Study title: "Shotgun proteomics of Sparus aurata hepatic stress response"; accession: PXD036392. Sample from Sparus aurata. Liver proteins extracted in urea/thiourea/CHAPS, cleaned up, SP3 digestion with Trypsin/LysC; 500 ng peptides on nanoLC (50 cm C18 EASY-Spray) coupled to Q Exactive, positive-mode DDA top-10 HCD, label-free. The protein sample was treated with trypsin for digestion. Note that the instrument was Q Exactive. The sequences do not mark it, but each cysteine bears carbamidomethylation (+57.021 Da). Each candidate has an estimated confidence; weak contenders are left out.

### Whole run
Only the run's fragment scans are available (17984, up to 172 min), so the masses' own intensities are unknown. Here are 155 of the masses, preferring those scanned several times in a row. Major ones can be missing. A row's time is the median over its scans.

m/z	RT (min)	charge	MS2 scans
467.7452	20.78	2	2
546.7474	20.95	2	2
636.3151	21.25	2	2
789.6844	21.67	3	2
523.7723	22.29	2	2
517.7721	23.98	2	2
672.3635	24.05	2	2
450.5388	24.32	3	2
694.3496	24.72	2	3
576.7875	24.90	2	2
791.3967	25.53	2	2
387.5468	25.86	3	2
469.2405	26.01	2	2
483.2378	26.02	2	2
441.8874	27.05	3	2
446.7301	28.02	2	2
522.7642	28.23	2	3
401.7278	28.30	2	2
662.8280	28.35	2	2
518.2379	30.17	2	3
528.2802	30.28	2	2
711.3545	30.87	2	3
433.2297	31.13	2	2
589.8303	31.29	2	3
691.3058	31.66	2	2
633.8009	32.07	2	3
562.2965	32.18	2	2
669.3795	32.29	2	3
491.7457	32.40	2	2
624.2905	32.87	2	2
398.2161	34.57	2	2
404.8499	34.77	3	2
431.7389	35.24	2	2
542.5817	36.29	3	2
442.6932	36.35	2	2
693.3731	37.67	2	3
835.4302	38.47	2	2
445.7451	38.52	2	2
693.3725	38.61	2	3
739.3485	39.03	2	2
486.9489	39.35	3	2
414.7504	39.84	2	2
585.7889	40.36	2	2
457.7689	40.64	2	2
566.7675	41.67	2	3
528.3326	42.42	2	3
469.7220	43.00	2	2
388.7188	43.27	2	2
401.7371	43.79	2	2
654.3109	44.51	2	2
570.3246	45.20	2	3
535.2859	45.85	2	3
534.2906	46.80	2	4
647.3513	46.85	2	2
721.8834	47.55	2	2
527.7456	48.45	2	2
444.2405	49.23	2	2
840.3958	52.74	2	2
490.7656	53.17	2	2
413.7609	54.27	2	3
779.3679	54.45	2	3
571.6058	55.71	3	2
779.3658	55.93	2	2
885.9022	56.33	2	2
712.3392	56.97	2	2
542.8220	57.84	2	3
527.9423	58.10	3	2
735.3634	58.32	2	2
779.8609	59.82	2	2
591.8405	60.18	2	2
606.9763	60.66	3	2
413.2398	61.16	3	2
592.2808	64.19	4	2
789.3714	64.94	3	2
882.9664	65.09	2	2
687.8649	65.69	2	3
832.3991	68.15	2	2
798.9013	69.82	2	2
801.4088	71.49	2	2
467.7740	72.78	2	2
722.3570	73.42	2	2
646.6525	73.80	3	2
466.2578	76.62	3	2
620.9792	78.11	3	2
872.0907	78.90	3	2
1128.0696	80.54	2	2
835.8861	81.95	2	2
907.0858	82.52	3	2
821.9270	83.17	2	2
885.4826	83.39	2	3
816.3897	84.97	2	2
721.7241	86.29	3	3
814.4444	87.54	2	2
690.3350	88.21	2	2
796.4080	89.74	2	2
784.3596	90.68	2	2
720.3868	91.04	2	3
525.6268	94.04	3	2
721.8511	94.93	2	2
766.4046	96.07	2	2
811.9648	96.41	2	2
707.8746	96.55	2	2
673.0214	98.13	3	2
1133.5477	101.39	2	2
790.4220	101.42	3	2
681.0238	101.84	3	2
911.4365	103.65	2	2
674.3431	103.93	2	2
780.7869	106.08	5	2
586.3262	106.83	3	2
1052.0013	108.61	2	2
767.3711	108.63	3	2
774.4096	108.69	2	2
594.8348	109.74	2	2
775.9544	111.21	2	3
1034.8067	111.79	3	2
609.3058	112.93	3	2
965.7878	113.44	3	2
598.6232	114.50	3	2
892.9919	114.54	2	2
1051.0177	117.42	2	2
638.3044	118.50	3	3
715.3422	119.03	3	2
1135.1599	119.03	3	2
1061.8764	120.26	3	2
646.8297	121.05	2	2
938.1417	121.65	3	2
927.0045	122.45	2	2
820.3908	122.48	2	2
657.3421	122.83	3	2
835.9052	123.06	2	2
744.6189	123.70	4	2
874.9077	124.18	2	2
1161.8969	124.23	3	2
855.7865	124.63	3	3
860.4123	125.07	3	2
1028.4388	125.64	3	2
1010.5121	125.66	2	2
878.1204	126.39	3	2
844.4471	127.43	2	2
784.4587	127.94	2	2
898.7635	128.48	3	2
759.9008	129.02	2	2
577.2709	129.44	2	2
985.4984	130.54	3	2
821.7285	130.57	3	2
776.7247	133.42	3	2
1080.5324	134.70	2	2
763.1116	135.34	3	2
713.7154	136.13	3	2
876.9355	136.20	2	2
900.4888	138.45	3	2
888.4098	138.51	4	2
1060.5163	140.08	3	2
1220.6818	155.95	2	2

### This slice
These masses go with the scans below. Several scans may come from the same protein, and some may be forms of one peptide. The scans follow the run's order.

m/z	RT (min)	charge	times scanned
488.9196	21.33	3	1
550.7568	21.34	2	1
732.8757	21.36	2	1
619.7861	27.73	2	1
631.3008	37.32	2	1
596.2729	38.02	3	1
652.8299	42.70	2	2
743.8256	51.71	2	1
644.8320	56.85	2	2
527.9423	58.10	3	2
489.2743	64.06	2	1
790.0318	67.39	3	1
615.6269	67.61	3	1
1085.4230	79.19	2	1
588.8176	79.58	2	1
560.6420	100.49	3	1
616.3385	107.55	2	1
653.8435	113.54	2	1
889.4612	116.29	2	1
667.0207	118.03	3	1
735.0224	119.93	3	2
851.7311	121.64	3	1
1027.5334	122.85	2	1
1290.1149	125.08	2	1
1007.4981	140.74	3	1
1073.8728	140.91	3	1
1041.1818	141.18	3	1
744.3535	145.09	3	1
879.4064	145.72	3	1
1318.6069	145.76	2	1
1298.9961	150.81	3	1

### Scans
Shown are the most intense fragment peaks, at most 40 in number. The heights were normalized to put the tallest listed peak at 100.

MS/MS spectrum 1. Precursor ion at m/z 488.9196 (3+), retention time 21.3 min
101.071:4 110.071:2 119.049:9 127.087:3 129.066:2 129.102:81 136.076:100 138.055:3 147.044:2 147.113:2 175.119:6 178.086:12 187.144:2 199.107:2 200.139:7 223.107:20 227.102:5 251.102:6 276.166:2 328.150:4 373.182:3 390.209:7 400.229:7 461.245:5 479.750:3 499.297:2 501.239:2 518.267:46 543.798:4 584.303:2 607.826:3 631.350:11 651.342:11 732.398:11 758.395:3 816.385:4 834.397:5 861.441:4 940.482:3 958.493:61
Rank 1: YSGAKPETLGANTR
Posterior probability: 0.99
Assignments:
101.071	internal-GA-CO
129.066	internal-GA
136.076	immonium Y
175.119	y(1)
199.107	internal-PE-CO
200.139	internal-AK
223.107	a(2)
227.102	internal-PE
251.102	b(2)
276.166	y(2)
328.150	internal-PET
373.182	y(3)-NH3
390.209	y(3)
461.245	y(4)
479.750	y(9)^2
501.239	y(5)-NH3
518.267	y(5)
543.798	y(10)^2
607.826	y(12)^2
631.350	y(6)
651.342	y(13)^2
732.398	y(7)
816.385	b(8)-H2O
834.397	b(8)
861.441	y(8)
940.482	y(9)-H2O
958.493	y(9)

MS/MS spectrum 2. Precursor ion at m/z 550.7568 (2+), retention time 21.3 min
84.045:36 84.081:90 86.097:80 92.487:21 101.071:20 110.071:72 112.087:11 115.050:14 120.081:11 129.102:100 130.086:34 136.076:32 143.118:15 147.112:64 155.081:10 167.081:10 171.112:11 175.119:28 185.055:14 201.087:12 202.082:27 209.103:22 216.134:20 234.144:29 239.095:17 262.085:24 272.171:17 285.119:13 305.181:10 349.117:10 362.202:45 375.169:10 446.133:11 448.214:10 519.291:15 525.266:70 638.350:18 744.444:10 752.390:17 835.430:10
Rank 1: SNM(ox)NIYGASK
Posterior probability: 0.99
Assignments:
84.081	immonium K-NH3
86.097	immonium L/I
129.102	y(1)-H2O
130.086	y(1)-NH3
136.076	immonium Y
147.112	y(1)
185.055	b(2)-NH3
202.082	b(2)
216.134	y(2)-H2O
234.144	y(2)
262.085	internal-NM(ox)
285.119	b(3)-CH4SO
305.181	y(3)
349.117	b(3)
362.202	y(4)
375.169	internal-M(ox)NI
446.133	b(4)-NH3
525.266	y(5)
638.350	y(6)
752.390	y(7)
835.430	y(8)-CH4SO

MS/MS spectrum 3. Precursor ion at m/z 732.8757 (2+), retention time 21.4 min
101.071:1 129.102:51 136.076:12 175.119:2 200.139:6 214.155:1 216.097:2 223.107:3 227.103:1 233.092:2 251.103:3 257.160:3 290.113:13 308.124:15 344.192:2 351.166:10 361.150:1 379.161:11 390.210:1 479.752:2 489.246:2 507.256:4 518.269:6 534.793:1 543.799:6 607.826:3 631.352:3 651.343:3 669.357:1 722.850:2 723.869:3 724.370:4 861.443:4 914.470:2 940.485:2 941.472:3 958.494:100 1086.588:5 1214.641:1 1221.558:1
The same neutral mass as scan 1, in a different charge state and at about the same time. The peaks in common include that scan's y(5), y(6), y(8), y(9), y(9)^2, y(10)^2, y(12)^2 and y(13)^2.
Rank 1: YSGAKPETLGANTR
Posterior probability: 0.99
Assignments:
136.076	immonium Y
175.119	y(1)
200.139	internal-AK
216.097	internal-NT
223.107	a(2)
227.103	internal-PE
233.092	b(2)-H2O
251.103	b(2)
257.160	internal-GAK
290.113	b(3)-H2O
308.124	b(3)
344.192	internal-SGAK
351.166	a(4)
361.150	b(4)-H2O
379.161	b(4)
390.210	y(3)
479.752	y(9)^2
489.246	b(5)-H2O
507.256	b(5)
518.269	y(5)
534.793	y(10)-H2O^2
543.799	y(10)^2
607.826	y(12)^2
631.352	y(6)
651.343	y(13)^2
723.869	prec-H2O^2
724.370	prec-H2O^2 M+1
861.443	y(8)
940.485	y(9)-H2O
941.472	y(9)-NH3
958.494	y(9)
1086.588	y(10)
1214.641	y(12)

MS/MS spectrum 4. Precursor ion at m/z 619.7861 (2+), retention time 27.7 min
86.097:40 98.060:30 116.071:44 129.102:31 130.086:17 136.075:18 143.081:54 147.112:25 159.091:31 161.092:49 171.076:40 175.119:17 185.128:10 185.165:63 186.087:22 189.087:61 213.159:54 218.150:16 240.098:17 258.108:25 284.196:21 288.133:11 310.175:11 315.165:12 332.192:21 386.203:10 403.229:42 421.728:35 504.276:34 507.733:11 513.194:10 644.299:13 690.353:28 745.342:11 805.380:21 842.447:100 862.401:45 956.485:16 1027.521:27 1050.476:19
Rank 1: STSTGDWTANAK
Posterior probability: 0.99
Assignments:
129.102	y(1)-H2O
130.086	y(1)-NH3
147.112	y(1)
159.091	immonium W
161.092	a(2)
171.076	b(2)-H2O
186.087	internal-AN
189.087	b(2)
218.150	y(2)
258.108	b(3)-H2O
288.133	internal-WT
315.165	y(3)-NH3
332.192	y(3)
386.203	y(4)-NH3
403.229	y(4)
504.276	y(5)
690.353	y(6)
805.380	y(7)
862.401	y(8)
1050.476	y(10)
Probable second peptide in the scan: VLANPGNTQVAR [z=2] - y(1) 175.119, b(2) 213.159, b(3) 284.196, y(8) 842.447, y(9) 956.485, y(10) 1027.521

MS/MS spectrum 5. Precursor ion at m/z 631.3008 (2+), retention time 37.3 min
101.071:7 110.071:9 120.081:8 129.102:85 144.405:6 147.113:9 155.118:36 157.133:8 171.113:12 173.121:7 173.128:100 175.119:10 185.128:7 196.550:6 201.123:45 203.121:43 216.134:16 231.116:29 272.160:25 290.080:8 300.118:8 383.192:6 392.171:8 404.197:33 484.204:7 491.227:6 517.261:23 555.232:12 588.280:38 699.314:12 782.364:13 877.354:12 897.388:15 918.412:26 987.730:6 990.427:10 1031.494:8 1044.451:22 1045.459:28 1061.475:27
Rank 1: TVALCEPSPCK
Posterior probability: 0.99
Assignments:
129.102	y(1)-H2O
147.113	y(1)
157.133	internal-AL-CO
171.113	internal-VA
173.128	a(2)
185.128	internal-AL
201.123	b(2)
272.160	b(3)
290.080	internal-CE
404.197	y(3)
491.227	y(4)
588.280	y(5)
699.314	y(6)-H2O
877.354	y(7)
1044.451	y(9)-NH3
1045.459	y(9)-NH3 M+1
1061.475	y(9)

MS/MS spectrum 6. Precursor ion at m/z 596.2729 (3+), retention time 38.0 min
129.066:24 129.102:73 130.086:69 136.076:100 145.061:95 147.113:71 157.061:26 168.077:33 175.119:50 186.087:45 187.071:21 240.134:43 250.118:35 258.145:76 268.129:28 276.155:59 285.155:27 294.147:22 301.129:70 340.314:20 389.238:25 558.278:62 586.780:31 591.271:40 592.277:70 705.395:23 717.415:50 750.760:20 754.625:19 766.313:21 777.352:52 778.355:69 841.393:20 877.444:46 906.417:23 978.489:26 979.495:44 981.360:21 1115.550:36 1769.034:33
Rank 1: SGSNYYHTCGGTLIEK
Posterior probability: 0.99
Assignments:
129.102	y(1)-H2O
130.086	y(1)-NH3
136.076	immonium Y
145.061	b(2)
147.113	y(1)
258.145	y(2)-H2O
276.155	y(2)
301.129	internal-YH
389.238	y(3)
558.278	y(10)^2
717.415	y(7)
877.444	y(8)
978.489	y(9)
1115.550	y(10)

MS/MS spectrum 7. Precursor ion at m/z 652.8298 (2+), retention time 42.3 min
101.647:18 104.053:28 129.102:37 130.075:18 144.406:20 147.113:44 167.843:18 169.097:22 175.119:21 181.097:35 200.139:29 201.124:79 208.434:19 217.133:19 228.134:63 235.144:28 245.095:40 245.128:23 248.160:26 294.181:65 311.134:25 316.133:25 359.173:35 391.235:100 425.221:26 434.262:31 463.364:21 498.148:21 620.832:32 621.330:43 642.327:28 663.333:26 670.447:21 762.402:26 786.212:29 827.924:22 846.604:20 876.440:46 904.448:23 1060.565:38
Rank 1: M(ox)PAINVNDSVTK
Posterior probability: 0.99
Assignments:
104.053	immonium M
129.102	y(1)-H2O
147.113	y(1)
181.097	b(2)-CH4SO
245.095	b(2)
248.160	y(2)
316.133	b(3)
434.262	y(4)
620.832	prec-CH4SO^2
621.330	prec-CH4SO^2 M+1
642.327	b(6)
663.333	y(6)
762.402	y(7)
876.440	y(8)
1060.565	y(10)

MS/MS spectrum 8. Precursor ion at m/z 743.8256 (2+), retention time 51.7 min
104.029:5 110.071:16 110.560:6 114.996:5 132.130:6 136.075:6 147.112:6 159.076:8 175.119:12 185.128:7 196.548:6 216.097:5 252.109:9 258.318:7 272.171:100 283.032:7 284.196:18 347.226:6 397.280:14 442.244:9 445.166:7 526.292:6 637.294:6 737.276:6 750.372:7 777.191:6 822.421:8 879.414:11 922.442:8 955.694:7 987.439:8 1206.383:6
Rank 1: TGGNDYEIYSDPR
Posterior probability: 0.99
Assignments:
136.075	immonium Y
159.076	b(2)
175.119	y(1)
216.097	b(3)
272.171	y(2)
445.166	b(5)
637.294	y(5)
737.276	b(7)
750.372	y(6)
879.414	y(7)

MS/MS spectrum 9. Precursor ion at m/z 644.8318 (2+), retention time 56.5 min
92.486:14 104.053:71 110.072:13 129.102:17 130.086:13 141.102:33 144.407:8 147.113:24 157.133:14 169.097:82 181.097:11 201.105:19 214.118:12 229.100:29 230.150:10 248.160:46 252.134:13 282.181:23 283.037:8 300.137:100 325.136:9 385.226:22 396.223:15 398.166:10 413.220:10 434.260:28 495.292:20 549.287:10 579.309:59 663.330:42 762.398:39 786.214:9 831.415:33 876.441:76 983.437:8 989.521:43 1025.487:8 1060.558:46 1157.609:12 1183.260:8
Relative to scan 7, this peptide measures about 16.00 Da lighter. Shared peaks include scan 7's y(1), y(2), y(4), y(6), y(7), y(8) and y(10). Moved by the same mass: scan 7's b(2) to 229.100, b(3) to 300.137.
Rank 1: MPAINVNDSVTK
Posterior probability: 0.99
Assignments:
104.053	immonium M
129.102	y(1)-H2O
130.086	y(1)-NH3
141.102	internal-PA-CO
147.113	y(1)
169.097	internal-PA
201.105	a(2)
214.118	internal-NV
229.100	b(2)
230.150	y(2)-H2O
248.160	y(2)
282.181	internal-PAI
300.137	b(3)
385.226	a(4)
396.223	internal-PAIN
413.220	b(4)
434.260	y(4)
495.292	internal-PAINV
549.287	y(5)
579.309	y(11)^2
663.330	y(6)
762.398	y(7)
876.441	y(8)
989.521	y(9)
1060.558	y(10)
1157.609	y(11)

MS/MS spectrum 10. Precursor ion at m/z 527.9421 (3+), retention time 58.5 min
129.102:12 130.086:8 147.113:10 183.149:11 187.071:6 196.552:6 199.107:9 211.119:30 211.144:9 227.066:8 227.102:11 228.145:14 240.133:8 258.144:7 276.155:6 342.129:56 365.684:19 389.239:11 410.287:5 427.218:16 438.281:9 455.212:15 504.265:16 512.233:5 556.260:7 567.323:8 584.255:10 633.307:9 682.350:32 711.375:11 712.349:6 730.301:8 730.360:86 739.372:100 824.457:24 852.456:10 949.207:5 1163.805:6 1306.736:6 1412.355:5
Rank 1: ARPLEDGLPEDIEK
Posterior probability: 0.99
Assignments:
129.102	y(1)-H2O
130.086	y(1)-NH3
147.113	y(1)
183.149	internal-PL-CO
199.107	internal-PE-CO
211.119	b(2)-NH3
211.144	internal-PL
227.102	internal-PE
228.145	b(2)
258.144	y(2)-H2O
276.155	y(2)
342.129	internal-PED
365.684	y(6)^2
389.239	y(3)
410.287	a(4)
438.281	b(4)
455.212	internal-PLED
504.265	y(4)
512.233	internal-PLEDG
567.323	b(5)
584.255	internal-PEDIE
633.307	y(5)
682.350	b(6)
711.375	a(7)
712.349	y(6)-H2O
730.360	y(6)
739.372	b(7)
824.457	a(8)
852.456	b(8)

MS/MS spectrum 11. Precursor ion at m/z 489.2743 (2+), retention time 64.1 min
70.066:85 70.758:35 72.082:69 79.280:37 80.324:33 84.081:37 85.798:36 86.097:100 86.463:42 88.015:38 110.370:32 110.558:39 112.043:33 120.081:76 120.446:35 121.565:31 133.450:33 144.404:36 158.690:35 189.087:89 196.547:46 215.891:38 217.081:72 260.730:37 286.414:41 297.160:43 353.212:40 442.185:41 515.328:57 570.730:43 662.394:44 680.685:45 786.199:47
Rank 1: SEVFVQLR
Posterior probability: 0.90
Assignments:
72.082	immonium V
86.097	immonium L/I
120.081	immonium F
189.087	a(2)
217.081	b(2)
515.328	y(4)
662.394	y(5)

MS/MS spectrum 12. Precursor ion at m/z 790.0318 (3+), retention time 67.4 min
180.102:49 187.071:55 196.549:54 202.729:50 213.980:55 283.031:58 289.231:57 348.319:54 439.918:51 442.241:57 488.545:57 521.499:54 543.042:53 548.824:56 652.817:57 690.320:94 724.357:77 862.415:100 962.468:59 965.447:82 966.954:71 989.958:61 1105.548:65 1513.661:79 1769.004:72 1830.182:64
Rank 1: ADEESLPEQTYKDESDAATLR
Posterior probability: 0.60
Assignments:
187.071	b(2)
862.415	y(8)
962.468	y(17)^2
1105.548	y(10)

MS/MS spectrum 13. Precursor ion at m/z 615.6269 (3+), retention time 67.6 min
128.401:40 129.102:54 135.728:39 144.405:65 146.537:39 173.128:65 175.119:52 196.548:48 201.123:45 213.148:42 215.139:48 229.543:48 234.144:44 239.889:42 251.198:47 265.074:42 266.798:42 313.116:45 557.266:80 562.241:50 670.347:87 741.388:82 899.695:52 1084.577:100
Rank 1: ISNSDEDPFVAIHADSK
Posterior probability: 0.90
Assignments:
129.102	y(1)-H2O
173.128	a(2)
201.123	b(2)
234.144	y(2)
557.266	y(5)
670.347	y(6)
741.388	y(7)
1084.577	y(10)

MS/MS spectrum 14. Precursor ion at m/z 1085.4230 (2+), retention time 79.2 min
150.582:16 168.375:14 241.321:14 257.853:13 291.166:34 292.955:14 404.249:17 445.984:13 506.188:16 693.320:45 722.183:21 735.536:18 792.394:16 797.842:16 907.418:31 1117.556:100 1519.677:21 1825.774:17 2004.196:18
Rank 1: DTDCCGDNDPIDVCEIGSK
Posterior probability: 0.90
Assignments:
291.166	y(3)
404.249	y(4)
693.320	y(6)
792.394	y(7)
907.418	y(8)
1117.556	y(10)

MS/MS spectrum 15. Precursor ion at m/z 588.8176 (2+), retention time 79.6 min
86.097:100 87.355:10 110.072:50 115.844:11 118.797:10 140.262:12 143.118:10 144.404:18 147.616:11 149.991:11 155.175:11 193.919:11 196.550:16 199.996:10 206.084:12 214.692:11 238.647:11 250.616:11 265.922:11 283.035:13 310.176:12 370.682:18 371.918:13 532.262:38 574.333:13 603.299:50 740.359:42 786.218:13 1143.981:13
Rank 1: (pyro)-QVIIHAGWNR
Posterior probability: 0.90
Assignments:
86.097	immonium L/I
110.072	immonium H
370.682	y(6)^2
532.262	y(4)
574.333	b(5)
603.299	y(5)
740.359	y(6)

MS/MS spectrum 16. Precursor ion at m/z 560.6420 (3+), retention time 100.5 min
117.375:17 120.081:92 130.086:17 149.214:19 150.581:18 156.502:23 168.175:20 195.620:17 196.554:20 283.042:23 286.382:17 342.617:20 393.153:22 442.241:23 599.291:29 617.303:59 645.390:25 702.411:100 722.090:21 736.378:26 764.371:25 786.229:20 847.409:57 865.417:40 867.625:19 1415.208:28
Rank 1: DRPFTFTLGTGQVIK
Posterior probability: 0.90
Assignments:
120.081	immonium F
130.086	y(1)-NH3
599.291	b(5)-H2O
617.303	b(5)
645.390	y(6)
702.411	y(7)
736.378	a(6)
764.371	b(6)
847.409	b(7)-H2O
865.417	b(7)

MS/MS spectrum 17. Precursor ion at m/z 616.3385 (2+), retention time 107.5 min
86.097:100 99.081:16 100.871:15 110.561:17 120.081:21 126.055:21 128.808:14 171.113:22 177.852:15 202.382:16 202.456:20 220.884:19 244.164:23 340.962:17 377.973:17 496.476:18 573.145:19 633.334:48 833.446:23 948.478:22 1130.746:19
Rank 1: LGLDSLGAFNPK
Posterior probability: 0.90
Assignments:
86.097	immonium L/I
120.081	immonium F
171.113	b(2)
244.164	y(2)
633.334	y(6)
833.446	y(8)
948.478	y(9)

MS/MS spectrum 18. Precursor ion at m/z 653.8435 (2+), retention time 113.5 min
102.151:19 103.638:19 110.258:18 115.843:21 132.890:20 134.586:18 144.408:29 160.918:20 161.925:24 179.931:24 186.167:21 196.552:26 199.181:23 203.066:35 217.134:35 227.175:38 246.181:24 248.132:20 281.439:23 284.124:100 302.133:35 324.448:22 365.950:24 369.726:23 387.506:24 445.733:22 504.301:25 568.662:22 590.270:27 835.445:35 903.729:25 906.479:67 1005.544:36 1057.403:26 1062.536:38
Rank 1: DSVVAGFQWAVK
Posterior probability: 0.90
Assignments:
203.066	b(2)
246.181	y(2)
284.124	b(3)-H2O
302.133	b(3)
835.445	y(7)
906.479	y(8)
1005.544	y(9)

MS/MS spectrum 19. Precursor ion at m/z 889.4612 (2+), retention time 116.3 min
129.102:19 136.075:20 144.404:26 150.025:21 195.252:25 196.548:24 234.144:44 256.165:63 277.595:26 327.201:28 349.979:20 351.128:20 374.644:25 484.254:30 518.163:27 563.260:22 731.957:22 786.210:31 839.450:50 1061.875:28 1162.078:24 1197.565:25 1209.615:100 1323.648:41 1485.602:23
Rank 1: AALAQNPSWISEYISK
Posterior probability: 0.90
Assignments:
129.102	y(1)-H2O
136.075	immonium Y
234.144	y(2)
256.165	b(3)
327.201	b(4)
484.254	internal-PSWI
839.450	y(7)
1209.615	y(10)
1323.648	y(11)

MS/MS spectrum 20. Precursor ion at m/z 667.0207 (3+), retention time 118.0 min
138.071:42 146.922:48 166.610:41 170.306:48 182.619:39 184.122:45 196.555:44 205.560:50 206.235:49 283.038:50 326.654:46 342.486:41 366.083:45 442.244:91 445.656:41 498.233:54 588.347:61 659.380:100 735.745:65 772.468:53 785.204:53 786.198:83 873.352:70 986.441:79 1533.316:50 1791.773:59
Rank 1: DPSSKDDQLIQLAISNVR
Posterior probability: 0.90
Assignments:
588.347	y(5)
659.380	y(6)
772.468	y(7)
873.352	b(8)
986.441	b(9)

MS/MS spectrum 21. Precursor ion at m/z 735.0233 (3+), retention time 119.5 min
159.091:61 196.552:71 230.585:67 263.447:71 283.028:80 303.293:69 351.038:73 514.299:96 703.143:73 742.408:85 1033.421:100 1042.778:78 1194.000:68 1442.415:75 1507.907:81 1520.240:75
Rank 1: WTRPDMMDVTEVEVELPR
Posterior probability: 0.60
Assignments:
159.091	immonium W
514.299	y(4)
742.408	y(6)
1033.421	b(8)

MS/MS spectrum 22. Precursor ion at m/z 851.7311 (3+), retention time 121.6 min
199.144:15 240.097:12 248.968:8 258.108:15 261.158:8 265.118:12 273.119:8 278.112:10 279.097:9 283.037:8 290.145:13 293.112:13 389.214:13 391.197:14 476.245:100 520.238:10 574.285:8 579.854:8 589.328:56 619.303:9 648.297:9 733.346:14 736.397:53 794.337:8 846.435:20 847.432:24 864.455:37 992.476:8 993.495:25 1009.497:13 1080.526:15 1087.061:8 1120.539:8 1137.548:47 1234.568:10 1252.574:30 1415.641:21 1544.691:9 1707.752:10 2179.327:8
Rank 1: VVAGEYNLYEYDGSEQFISVDR
Posterior probability: 0.75
Assignments:
199.144	b(2)
240.097	internal-EQ-H2O
258.108	internal-EQ
261.158	internal-FI
265.118	internal-EY-CO
273.119	y(2)-NH3
278.112	internal-YN
279.097	internal-YD
290.145	y(2)
293.112	internal-EY
389.214	y(3)
391.197	internal-YNL
476.245	y(4)
520.238	internal-EYNL
589.328	y(5)
619.303	b(6)
733.346	b(7)
736.397	y(6)
846.435	b(8)
847.432	y(7)-NH3
864.455	y(7)
992.476	b(9)-NH3
993.495	y(8)
1009.497	b(9)
1080.526	y(9)
1120.539	b(10)-H2O
1137.548	y(10)
1234.568	y(11)-H2O
1252.574	y(11)
1415.641	y(12)
1544.691	y(13)
1707.752	y(14)

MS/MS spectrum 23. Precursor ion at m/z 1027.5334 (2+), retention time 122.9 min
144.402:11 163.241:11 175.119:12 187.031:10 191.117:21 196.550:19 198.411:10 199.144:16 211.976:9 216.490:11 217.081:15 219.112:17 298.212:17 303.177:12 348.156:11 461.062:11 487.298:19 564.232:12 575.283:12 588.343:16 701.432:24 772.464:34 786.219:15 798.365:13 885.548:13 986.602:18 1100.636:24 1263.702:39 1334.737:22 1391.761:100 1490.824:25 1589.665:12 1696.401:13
Rank 1: FAESEVGAYNTIALTALQR
Posterior probability: 0.99
Assignments:
175.119	y(1)
191.117	a(2)
217.081	internal-ES
219.112	b(2)
298.212	internal-IAL
303.177	y(2)
348.156	b(3)
487.298	y(4)
564.232	b(5)
588.343	y(5)
701.432	y(6)
772.464	y(7)
885.548	y(8)
986.602	y(9)
1100.636	y(10)
1263.702	y(11)
1334.737	y(12)
1391.761	y(13)
1490.824	y(14)

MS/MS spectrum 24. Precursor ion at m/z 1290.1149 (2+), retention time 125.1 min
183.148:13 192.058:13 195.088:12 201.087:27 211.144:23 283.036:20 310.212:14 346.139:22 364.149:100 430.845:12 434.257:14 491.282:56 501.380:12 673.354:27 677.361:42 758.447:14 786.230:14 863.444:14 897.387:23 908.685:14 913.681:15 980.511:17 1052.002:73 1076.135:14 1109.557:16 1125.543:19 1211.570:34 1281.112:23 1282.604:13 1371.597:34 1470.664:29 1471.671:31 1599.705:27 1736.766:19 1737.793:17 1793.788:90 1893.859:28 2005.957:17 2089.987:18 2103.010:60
Rank 1: EAYLPLVGHEVCSSSSWWGSTVK
Posterior probability: 0.99
Assignments:
183.148	internal-LP-CO
195.088	internal-GH
201.087	b(2)
211.144	internal-LP
310.212	internal-PLV
346.139	b(3)-H2O
364.149	b(3)
434.257	y(4)
491.282	y(5)
677.361	y(6)
863.444	y(7)
897.387	y(16)^2
980.511	b(9)
1052.002	y(19)^2
1109.557	b(10)
1211.570	y(11)
1281.112	prec-H2O^2
1371.597	y(12)
1470.664	y(13)
1471.671	y(13) M+1
1599.705	y(14)
1736.766	y(15)
1793.788	y(16)
2005.957	y(18)
2103.010	y(19)

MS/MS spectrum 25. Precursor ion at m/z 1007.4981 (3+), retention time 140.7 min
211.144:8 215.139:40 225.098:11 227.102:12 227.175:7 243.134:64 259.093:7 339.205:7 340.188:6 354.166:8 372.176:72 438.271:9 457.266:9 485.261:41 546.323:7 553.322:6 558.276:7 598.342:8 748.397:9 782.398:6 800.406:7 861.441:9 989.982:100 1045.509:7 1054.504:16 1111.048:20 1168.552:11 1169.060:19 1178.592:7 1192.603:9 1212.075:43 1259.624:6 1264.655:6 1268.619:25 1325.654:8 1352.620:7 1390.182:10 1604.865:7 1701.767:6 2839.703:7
Rank 1: LEEILSDLEPCPEFRPQSANPFYLR
Posterior probability: 0.99
Assignments:
215.139	a(2)
227.102	internal-EP
227.175	internal-IL
243.134	b(2)
259.093	internal-EE
340.188	internal-LEP
354.166	b(3)-H2O
372.176	b(3)
457.266	a(4)
485.261	b(4)
598.342	b(5)
748.397	y(12)^2
782.398	b(7)-H2O
800.406	b(7)
861.441	y(14)^2
989.982	y(16)^2
1045.509	y(17)-H2O^2
1054.504	y(17)^2
1111.048	y(18)^2
1168.552	y(19)^2
1169.060	y(19)^2 M+1
1192.603	y(10)
1212.075	b(21)^2
1259.624	y(21)-H2O^2
1268.619	y(21)^2

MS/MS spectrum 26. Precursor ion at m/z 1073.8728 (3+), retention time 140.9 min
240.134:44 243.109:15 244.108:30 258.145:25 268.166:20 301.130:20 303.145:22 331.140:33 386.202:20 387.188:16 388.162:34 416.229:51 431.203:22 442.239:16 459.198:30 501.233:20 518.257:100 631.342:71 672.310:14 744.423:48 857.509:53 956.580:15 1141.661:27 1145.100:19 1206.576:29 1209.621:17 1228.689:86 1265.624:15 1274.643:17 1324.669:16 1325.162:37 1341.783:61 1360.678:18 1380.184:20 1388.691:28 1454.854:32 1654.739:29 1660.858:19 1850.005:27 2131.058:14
Rank 1: ISGWGATEEFEYGSNHLLSANVLLINQEK
Posterior probability: 0.99
Assignments:
240.134	b(3)-H2O
243.109	internal-NQ
244.108	internal-GW
258.145	b(3)
301.130	internal-GWG
331.140	internal-SGW
386.202	y(3)-H2O
387.188	y(3)-NH3
388.162	internal-SGWG
501.233	y(4)-NH3
518.257	y(4)
631.342	y(5)
744.423	y(6)
857.509	y(7)
956.580	y(8)
1141.661	y(10)
1145.100	y(20)^2
1209.621	y(21)^2
1228.689	y(11)
1265.624	y(22)-NH3^2
1324.669	y(23)^2
1325.162	y(23)^2 M+1
1341.783	y(12)
1380.184	y(25)-NH3^2
1388.691	y(25)^2
1454.854	y(13)
1850.005	y(17)

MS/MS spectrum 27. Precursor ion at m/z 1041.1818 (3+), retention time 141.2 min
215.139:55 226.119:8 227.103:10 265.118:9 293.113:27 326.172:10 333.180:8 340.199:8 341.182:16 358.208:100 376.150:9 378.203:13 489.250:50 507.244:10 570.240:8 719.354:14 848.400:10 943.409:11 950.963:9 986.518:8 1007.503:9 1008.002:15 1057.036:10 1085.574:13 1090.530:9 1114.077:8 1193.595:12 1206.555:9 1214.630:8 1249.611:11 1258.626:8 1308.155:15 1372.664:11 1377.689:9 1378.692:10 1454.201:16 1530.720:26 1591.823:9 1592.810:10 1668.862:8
Rank 1: TLYETQCLVLDRVPEVDEIEMVMPNK
Posterior probability: 0.99
Assignments:
215.139	b(2)
227.103	internal-PE
265.118	internal-YE-CO
293.113	internal-YE
326.172	internal-VPE
340.199	y(3)-H2O
341.182	y(3)-NH3
358.208	y(3)
378.203	b(3)
489.250	y(4)
507.244	b(4)
570.240	internal-PEVDE
719.354	y(6)
848.400	y(7)
950.963	y(16)^2
1007.503	y(17)^2
1008.002	b(17)-NH3^2
1057.036	y(18)^2
1090.530	y(9)
1193.595	y(20)^2
1308.155	y(22)^2
1372.664	y(23)^2
1454.201	y(24)^2
1530.720	y(13)
1591.823	b(13)

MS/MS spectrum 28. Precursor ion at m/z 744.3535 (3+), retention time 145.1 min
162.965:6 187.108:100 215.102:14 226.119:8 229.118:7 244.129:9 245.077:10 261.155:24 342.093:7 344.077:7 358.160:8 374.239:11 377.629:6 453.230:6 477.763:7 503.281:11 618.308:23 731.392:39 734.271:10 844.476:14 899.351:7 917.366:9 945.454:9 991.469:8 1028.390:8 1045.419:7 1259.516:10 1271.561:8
Rank 1: DVQDDVHSSFEQLLDELNK
Posterior probability: 0.90
Assignments:
187.108	a(2)
215.102	b(2)
229.118	internal-LD
244.129	y(2)-NH3
245.077	internal-DE
261.155	y(2)
358.160	internal-LDE
374.239	y(3)
477.763	y(8)-H2O^2
503.281	y(4)
618.308	y(5)
731.392	y(6)
844.476	y(7)
1259.516	b(11)

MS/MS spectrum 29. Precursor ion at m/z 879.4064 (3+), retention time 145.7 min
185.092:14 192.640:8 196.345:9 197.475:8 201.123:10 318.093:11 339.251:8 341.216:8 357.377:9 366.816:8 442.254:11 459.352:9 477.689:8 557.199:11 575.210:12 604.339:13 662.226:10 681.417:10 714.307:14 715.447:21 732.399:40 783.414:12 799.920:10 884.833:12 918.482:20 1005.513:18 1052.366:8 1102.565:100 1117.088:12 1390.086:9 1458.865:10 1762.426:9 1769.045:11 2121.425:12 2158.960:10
Rank 1: SDDWAPDFGPAEFVPSWGATVTGAR
Posterior probability: 0.90
Assignments:
185.092	internal-PS
201.123	internal-TV
318.093	b(3)
557.199	b(5)-H2O
575.210	b(5)
604.339	y(6)
732.399	y(8)
918.482	y(9)
1005.513	y(10)
1102.565	y(11)

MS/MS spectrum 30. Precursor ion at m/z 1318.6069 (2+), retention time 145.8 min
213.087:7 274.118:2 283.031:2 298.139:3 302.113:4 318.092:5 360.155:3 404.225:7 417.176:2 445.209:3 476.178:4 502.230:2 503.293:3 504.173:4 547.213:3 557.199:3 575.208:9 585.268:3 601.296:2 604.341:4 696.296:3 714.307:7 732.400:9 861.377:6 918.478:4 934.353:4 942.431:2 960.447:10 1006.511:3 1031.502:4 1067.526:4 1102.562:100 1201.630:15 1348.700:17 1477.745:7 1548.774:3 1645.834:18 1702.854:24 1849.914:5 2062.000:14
Same neutral mass as scan 29, at another charge and at about the same time. The peaks in common include scan 29's b(3), b(5), y(6), y(8), y(9) and y(11).
Rank 1: SDDWAPDFGPAEFVPSWGATVTGAR
Posterior probability: 0.99
Assignments:
213.087	internal-PD
274.118	internal-SW
298.139	internal-PAE
302.113	internal-DW
318.092	b(3)
360.155	internal-PDF
404.225	y(4)
417.176	internal-PDFG
445.209	internal-PAEF
476.178	a(4)
503.293	y(5)
504.173	b(4)
547.213	a(5)
557.199	b(5)-H2O
575.208	b(5)
585.268	internal-PDFGPA
604.341	y(6)
732.400	y(8)
918.478	y(9)
934.353	b(8)
1031.502	y(20)^2
1102.562	y(11)
1201.630	y(12)
1348.700	y(13)
1477.745	y(14)
1548.774	y(15)
1645.834	y(16)
1702.854	y(17)
1849.914	y(18)
2062.000	y(20)

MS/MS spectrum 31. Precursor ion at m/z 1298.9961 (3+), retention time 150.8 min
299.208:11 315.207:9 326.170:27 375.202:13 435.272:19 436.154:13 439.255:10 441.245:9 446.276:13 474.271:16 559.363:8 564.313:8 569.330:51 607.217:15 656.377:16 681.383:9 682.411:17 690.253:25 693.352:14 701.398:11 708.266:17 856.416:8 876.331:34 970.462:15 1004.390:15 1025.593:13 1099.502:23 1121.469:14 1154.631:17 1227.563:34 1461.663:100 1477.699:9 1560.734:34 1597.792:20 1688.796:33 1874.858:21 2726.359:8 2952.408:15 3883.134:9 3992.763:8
Rank 1: IFVGGLNPEATEETIREYFGAFGEIETIELPIDPK
Posterior probability: 0.60
Assignments:
326.170	internal-PID
439.255	internal-LPID
446.276	a(5)
474.271	b(5)
569.330	y(5)
682.411	y(6)
701.398	b(7)
1025.593	y(9)
1154.631	y(10)
1477.699	b(27)-NH3^2
1597.792	y(28)^2

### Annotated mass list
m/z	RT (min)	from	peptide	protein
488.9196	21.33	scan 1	YSGAKPETLGANTR	UDP-glucuronosyltransferase (A0A671U414)
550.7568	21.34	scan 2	SNM(ox)NIYGASK	MTTP
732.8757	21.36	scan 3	YSGAKPETLGANTR	UDP-glucuronosyltransferase (A0A671U414)
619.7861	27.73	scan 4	STSTGDWTANAK	MARS1
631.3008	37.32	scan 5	TVALCEPSPCK	trypsin (A0A671WY39)
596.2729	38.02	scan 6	SGSNYYHTCGGTLIEK	CELA1
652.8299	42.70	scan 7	M(ox)PAINVNDSVTK	AHCY
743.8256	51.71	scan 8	TGGNDYEIYSDPR	PMM2
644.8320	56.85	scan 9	MPAINVNDSVTK	AHCY
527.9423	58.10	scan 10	ARPLEDGLPEDIEK	EEF2
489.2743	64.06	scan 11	SEVFVQLR	G6PD
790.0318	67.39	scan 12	ADEESLPEQTYKDESDAATLR (uncertain)	ADD1, if the peptide is right
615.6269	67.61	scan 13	ISNSDEDPFVAIHADSK	Alpha-amylase (A0A671YDE8)
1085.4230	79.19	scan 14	DTDCCGDNDPIDVCEIGSK	PPA1
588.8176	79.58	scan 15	(pyro)-QVIIHAGWNR	CELA1
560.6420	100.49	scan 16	DRPFTFTLGTGQVIK	FKBP2
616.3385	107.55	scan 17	LGLDSLGAFNPK	FTCD
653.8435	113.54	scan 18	DSVVAGFQWAVK	EEF2
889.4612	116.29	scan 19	AALAQNPSWISEYISK	NIPSNAP3B
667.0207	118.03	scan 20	DPSSKDDQLIQLAISNVR	MTTP
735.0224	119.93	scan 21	WTRPDMMDVTEVEVELPR (uncertain)	Leukocyte elastase inhibitor (A0A671Z3E8), if the peptide is right
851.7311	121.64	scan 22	VVAGEYNLYEYDGSEQFISVDR (uncertain)	-
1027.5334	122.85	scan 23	FAESEVGAYNTIALTALQR	MTTP
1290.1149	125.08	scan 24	EAYLPLVGHEVCSSSSWWGSTVK	CELA1
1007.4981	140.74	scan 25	LEEILSDLEPCPEFRPQSANPFYLR	Selenoprotein J (A0A671UJ02)
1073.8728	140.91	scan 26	ISGWGATEEFEYGSNHLLSANVLLINQEK	trypsin (A0A671WY39)
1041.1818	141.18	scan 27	TLYETQCLVLDRVPEVDEIEMVMPNK	uox
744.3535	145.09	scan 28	DVQDDVHSSFEQLLDELNK	Leukocyte elastase inhibitor (A0A671Z3E8)
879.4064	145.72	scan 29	SDDWAPDFGPAEFVPSWGATVTGAR	FTCD
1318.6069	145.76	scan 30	SDDWAPDFGPAEFVPSWGATVTGAR	FTCD
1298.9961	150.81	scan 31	IFVGGLNPEATEETIREYFGAFGEIETIELPIDPK (uncertain)	HNRNPAB, if the peptide is right

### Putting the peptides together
- Scans 2, 20 and 23: 3 peptides of Microsomal triglyceride transfer protein (MTTP, A0A671WSY9). These scans cover residues 77-94, 498-516 and 652-661 of its 893 residues.
- Scans 5 and 26: 2 peptides of trypsin (LOC115596837, A0A671WY39). These scans cover residues 162-172 and 516-544 of its 628 residues.
- Scans 6, 15 and 24: 3 peptides of pancreatic elastase (CELA1, A0A671UH98). These scans cover residues 53-68, 107-116 and 178-200 of its 274 residues.
- Scans 10 and 18: 2 peptides of Elongation factor 2 (EEF2, A0A671UK57). These scans cover residues 608-621 and 679-690 of its 860 residues.
- Scans 17, 29 and 30: 2 peptides of Formimidoyltransferase-cyclodeaminase (FTCD, A0A671YZ77). These scans cover residues 155-179 and 307-318 of its 539 residues.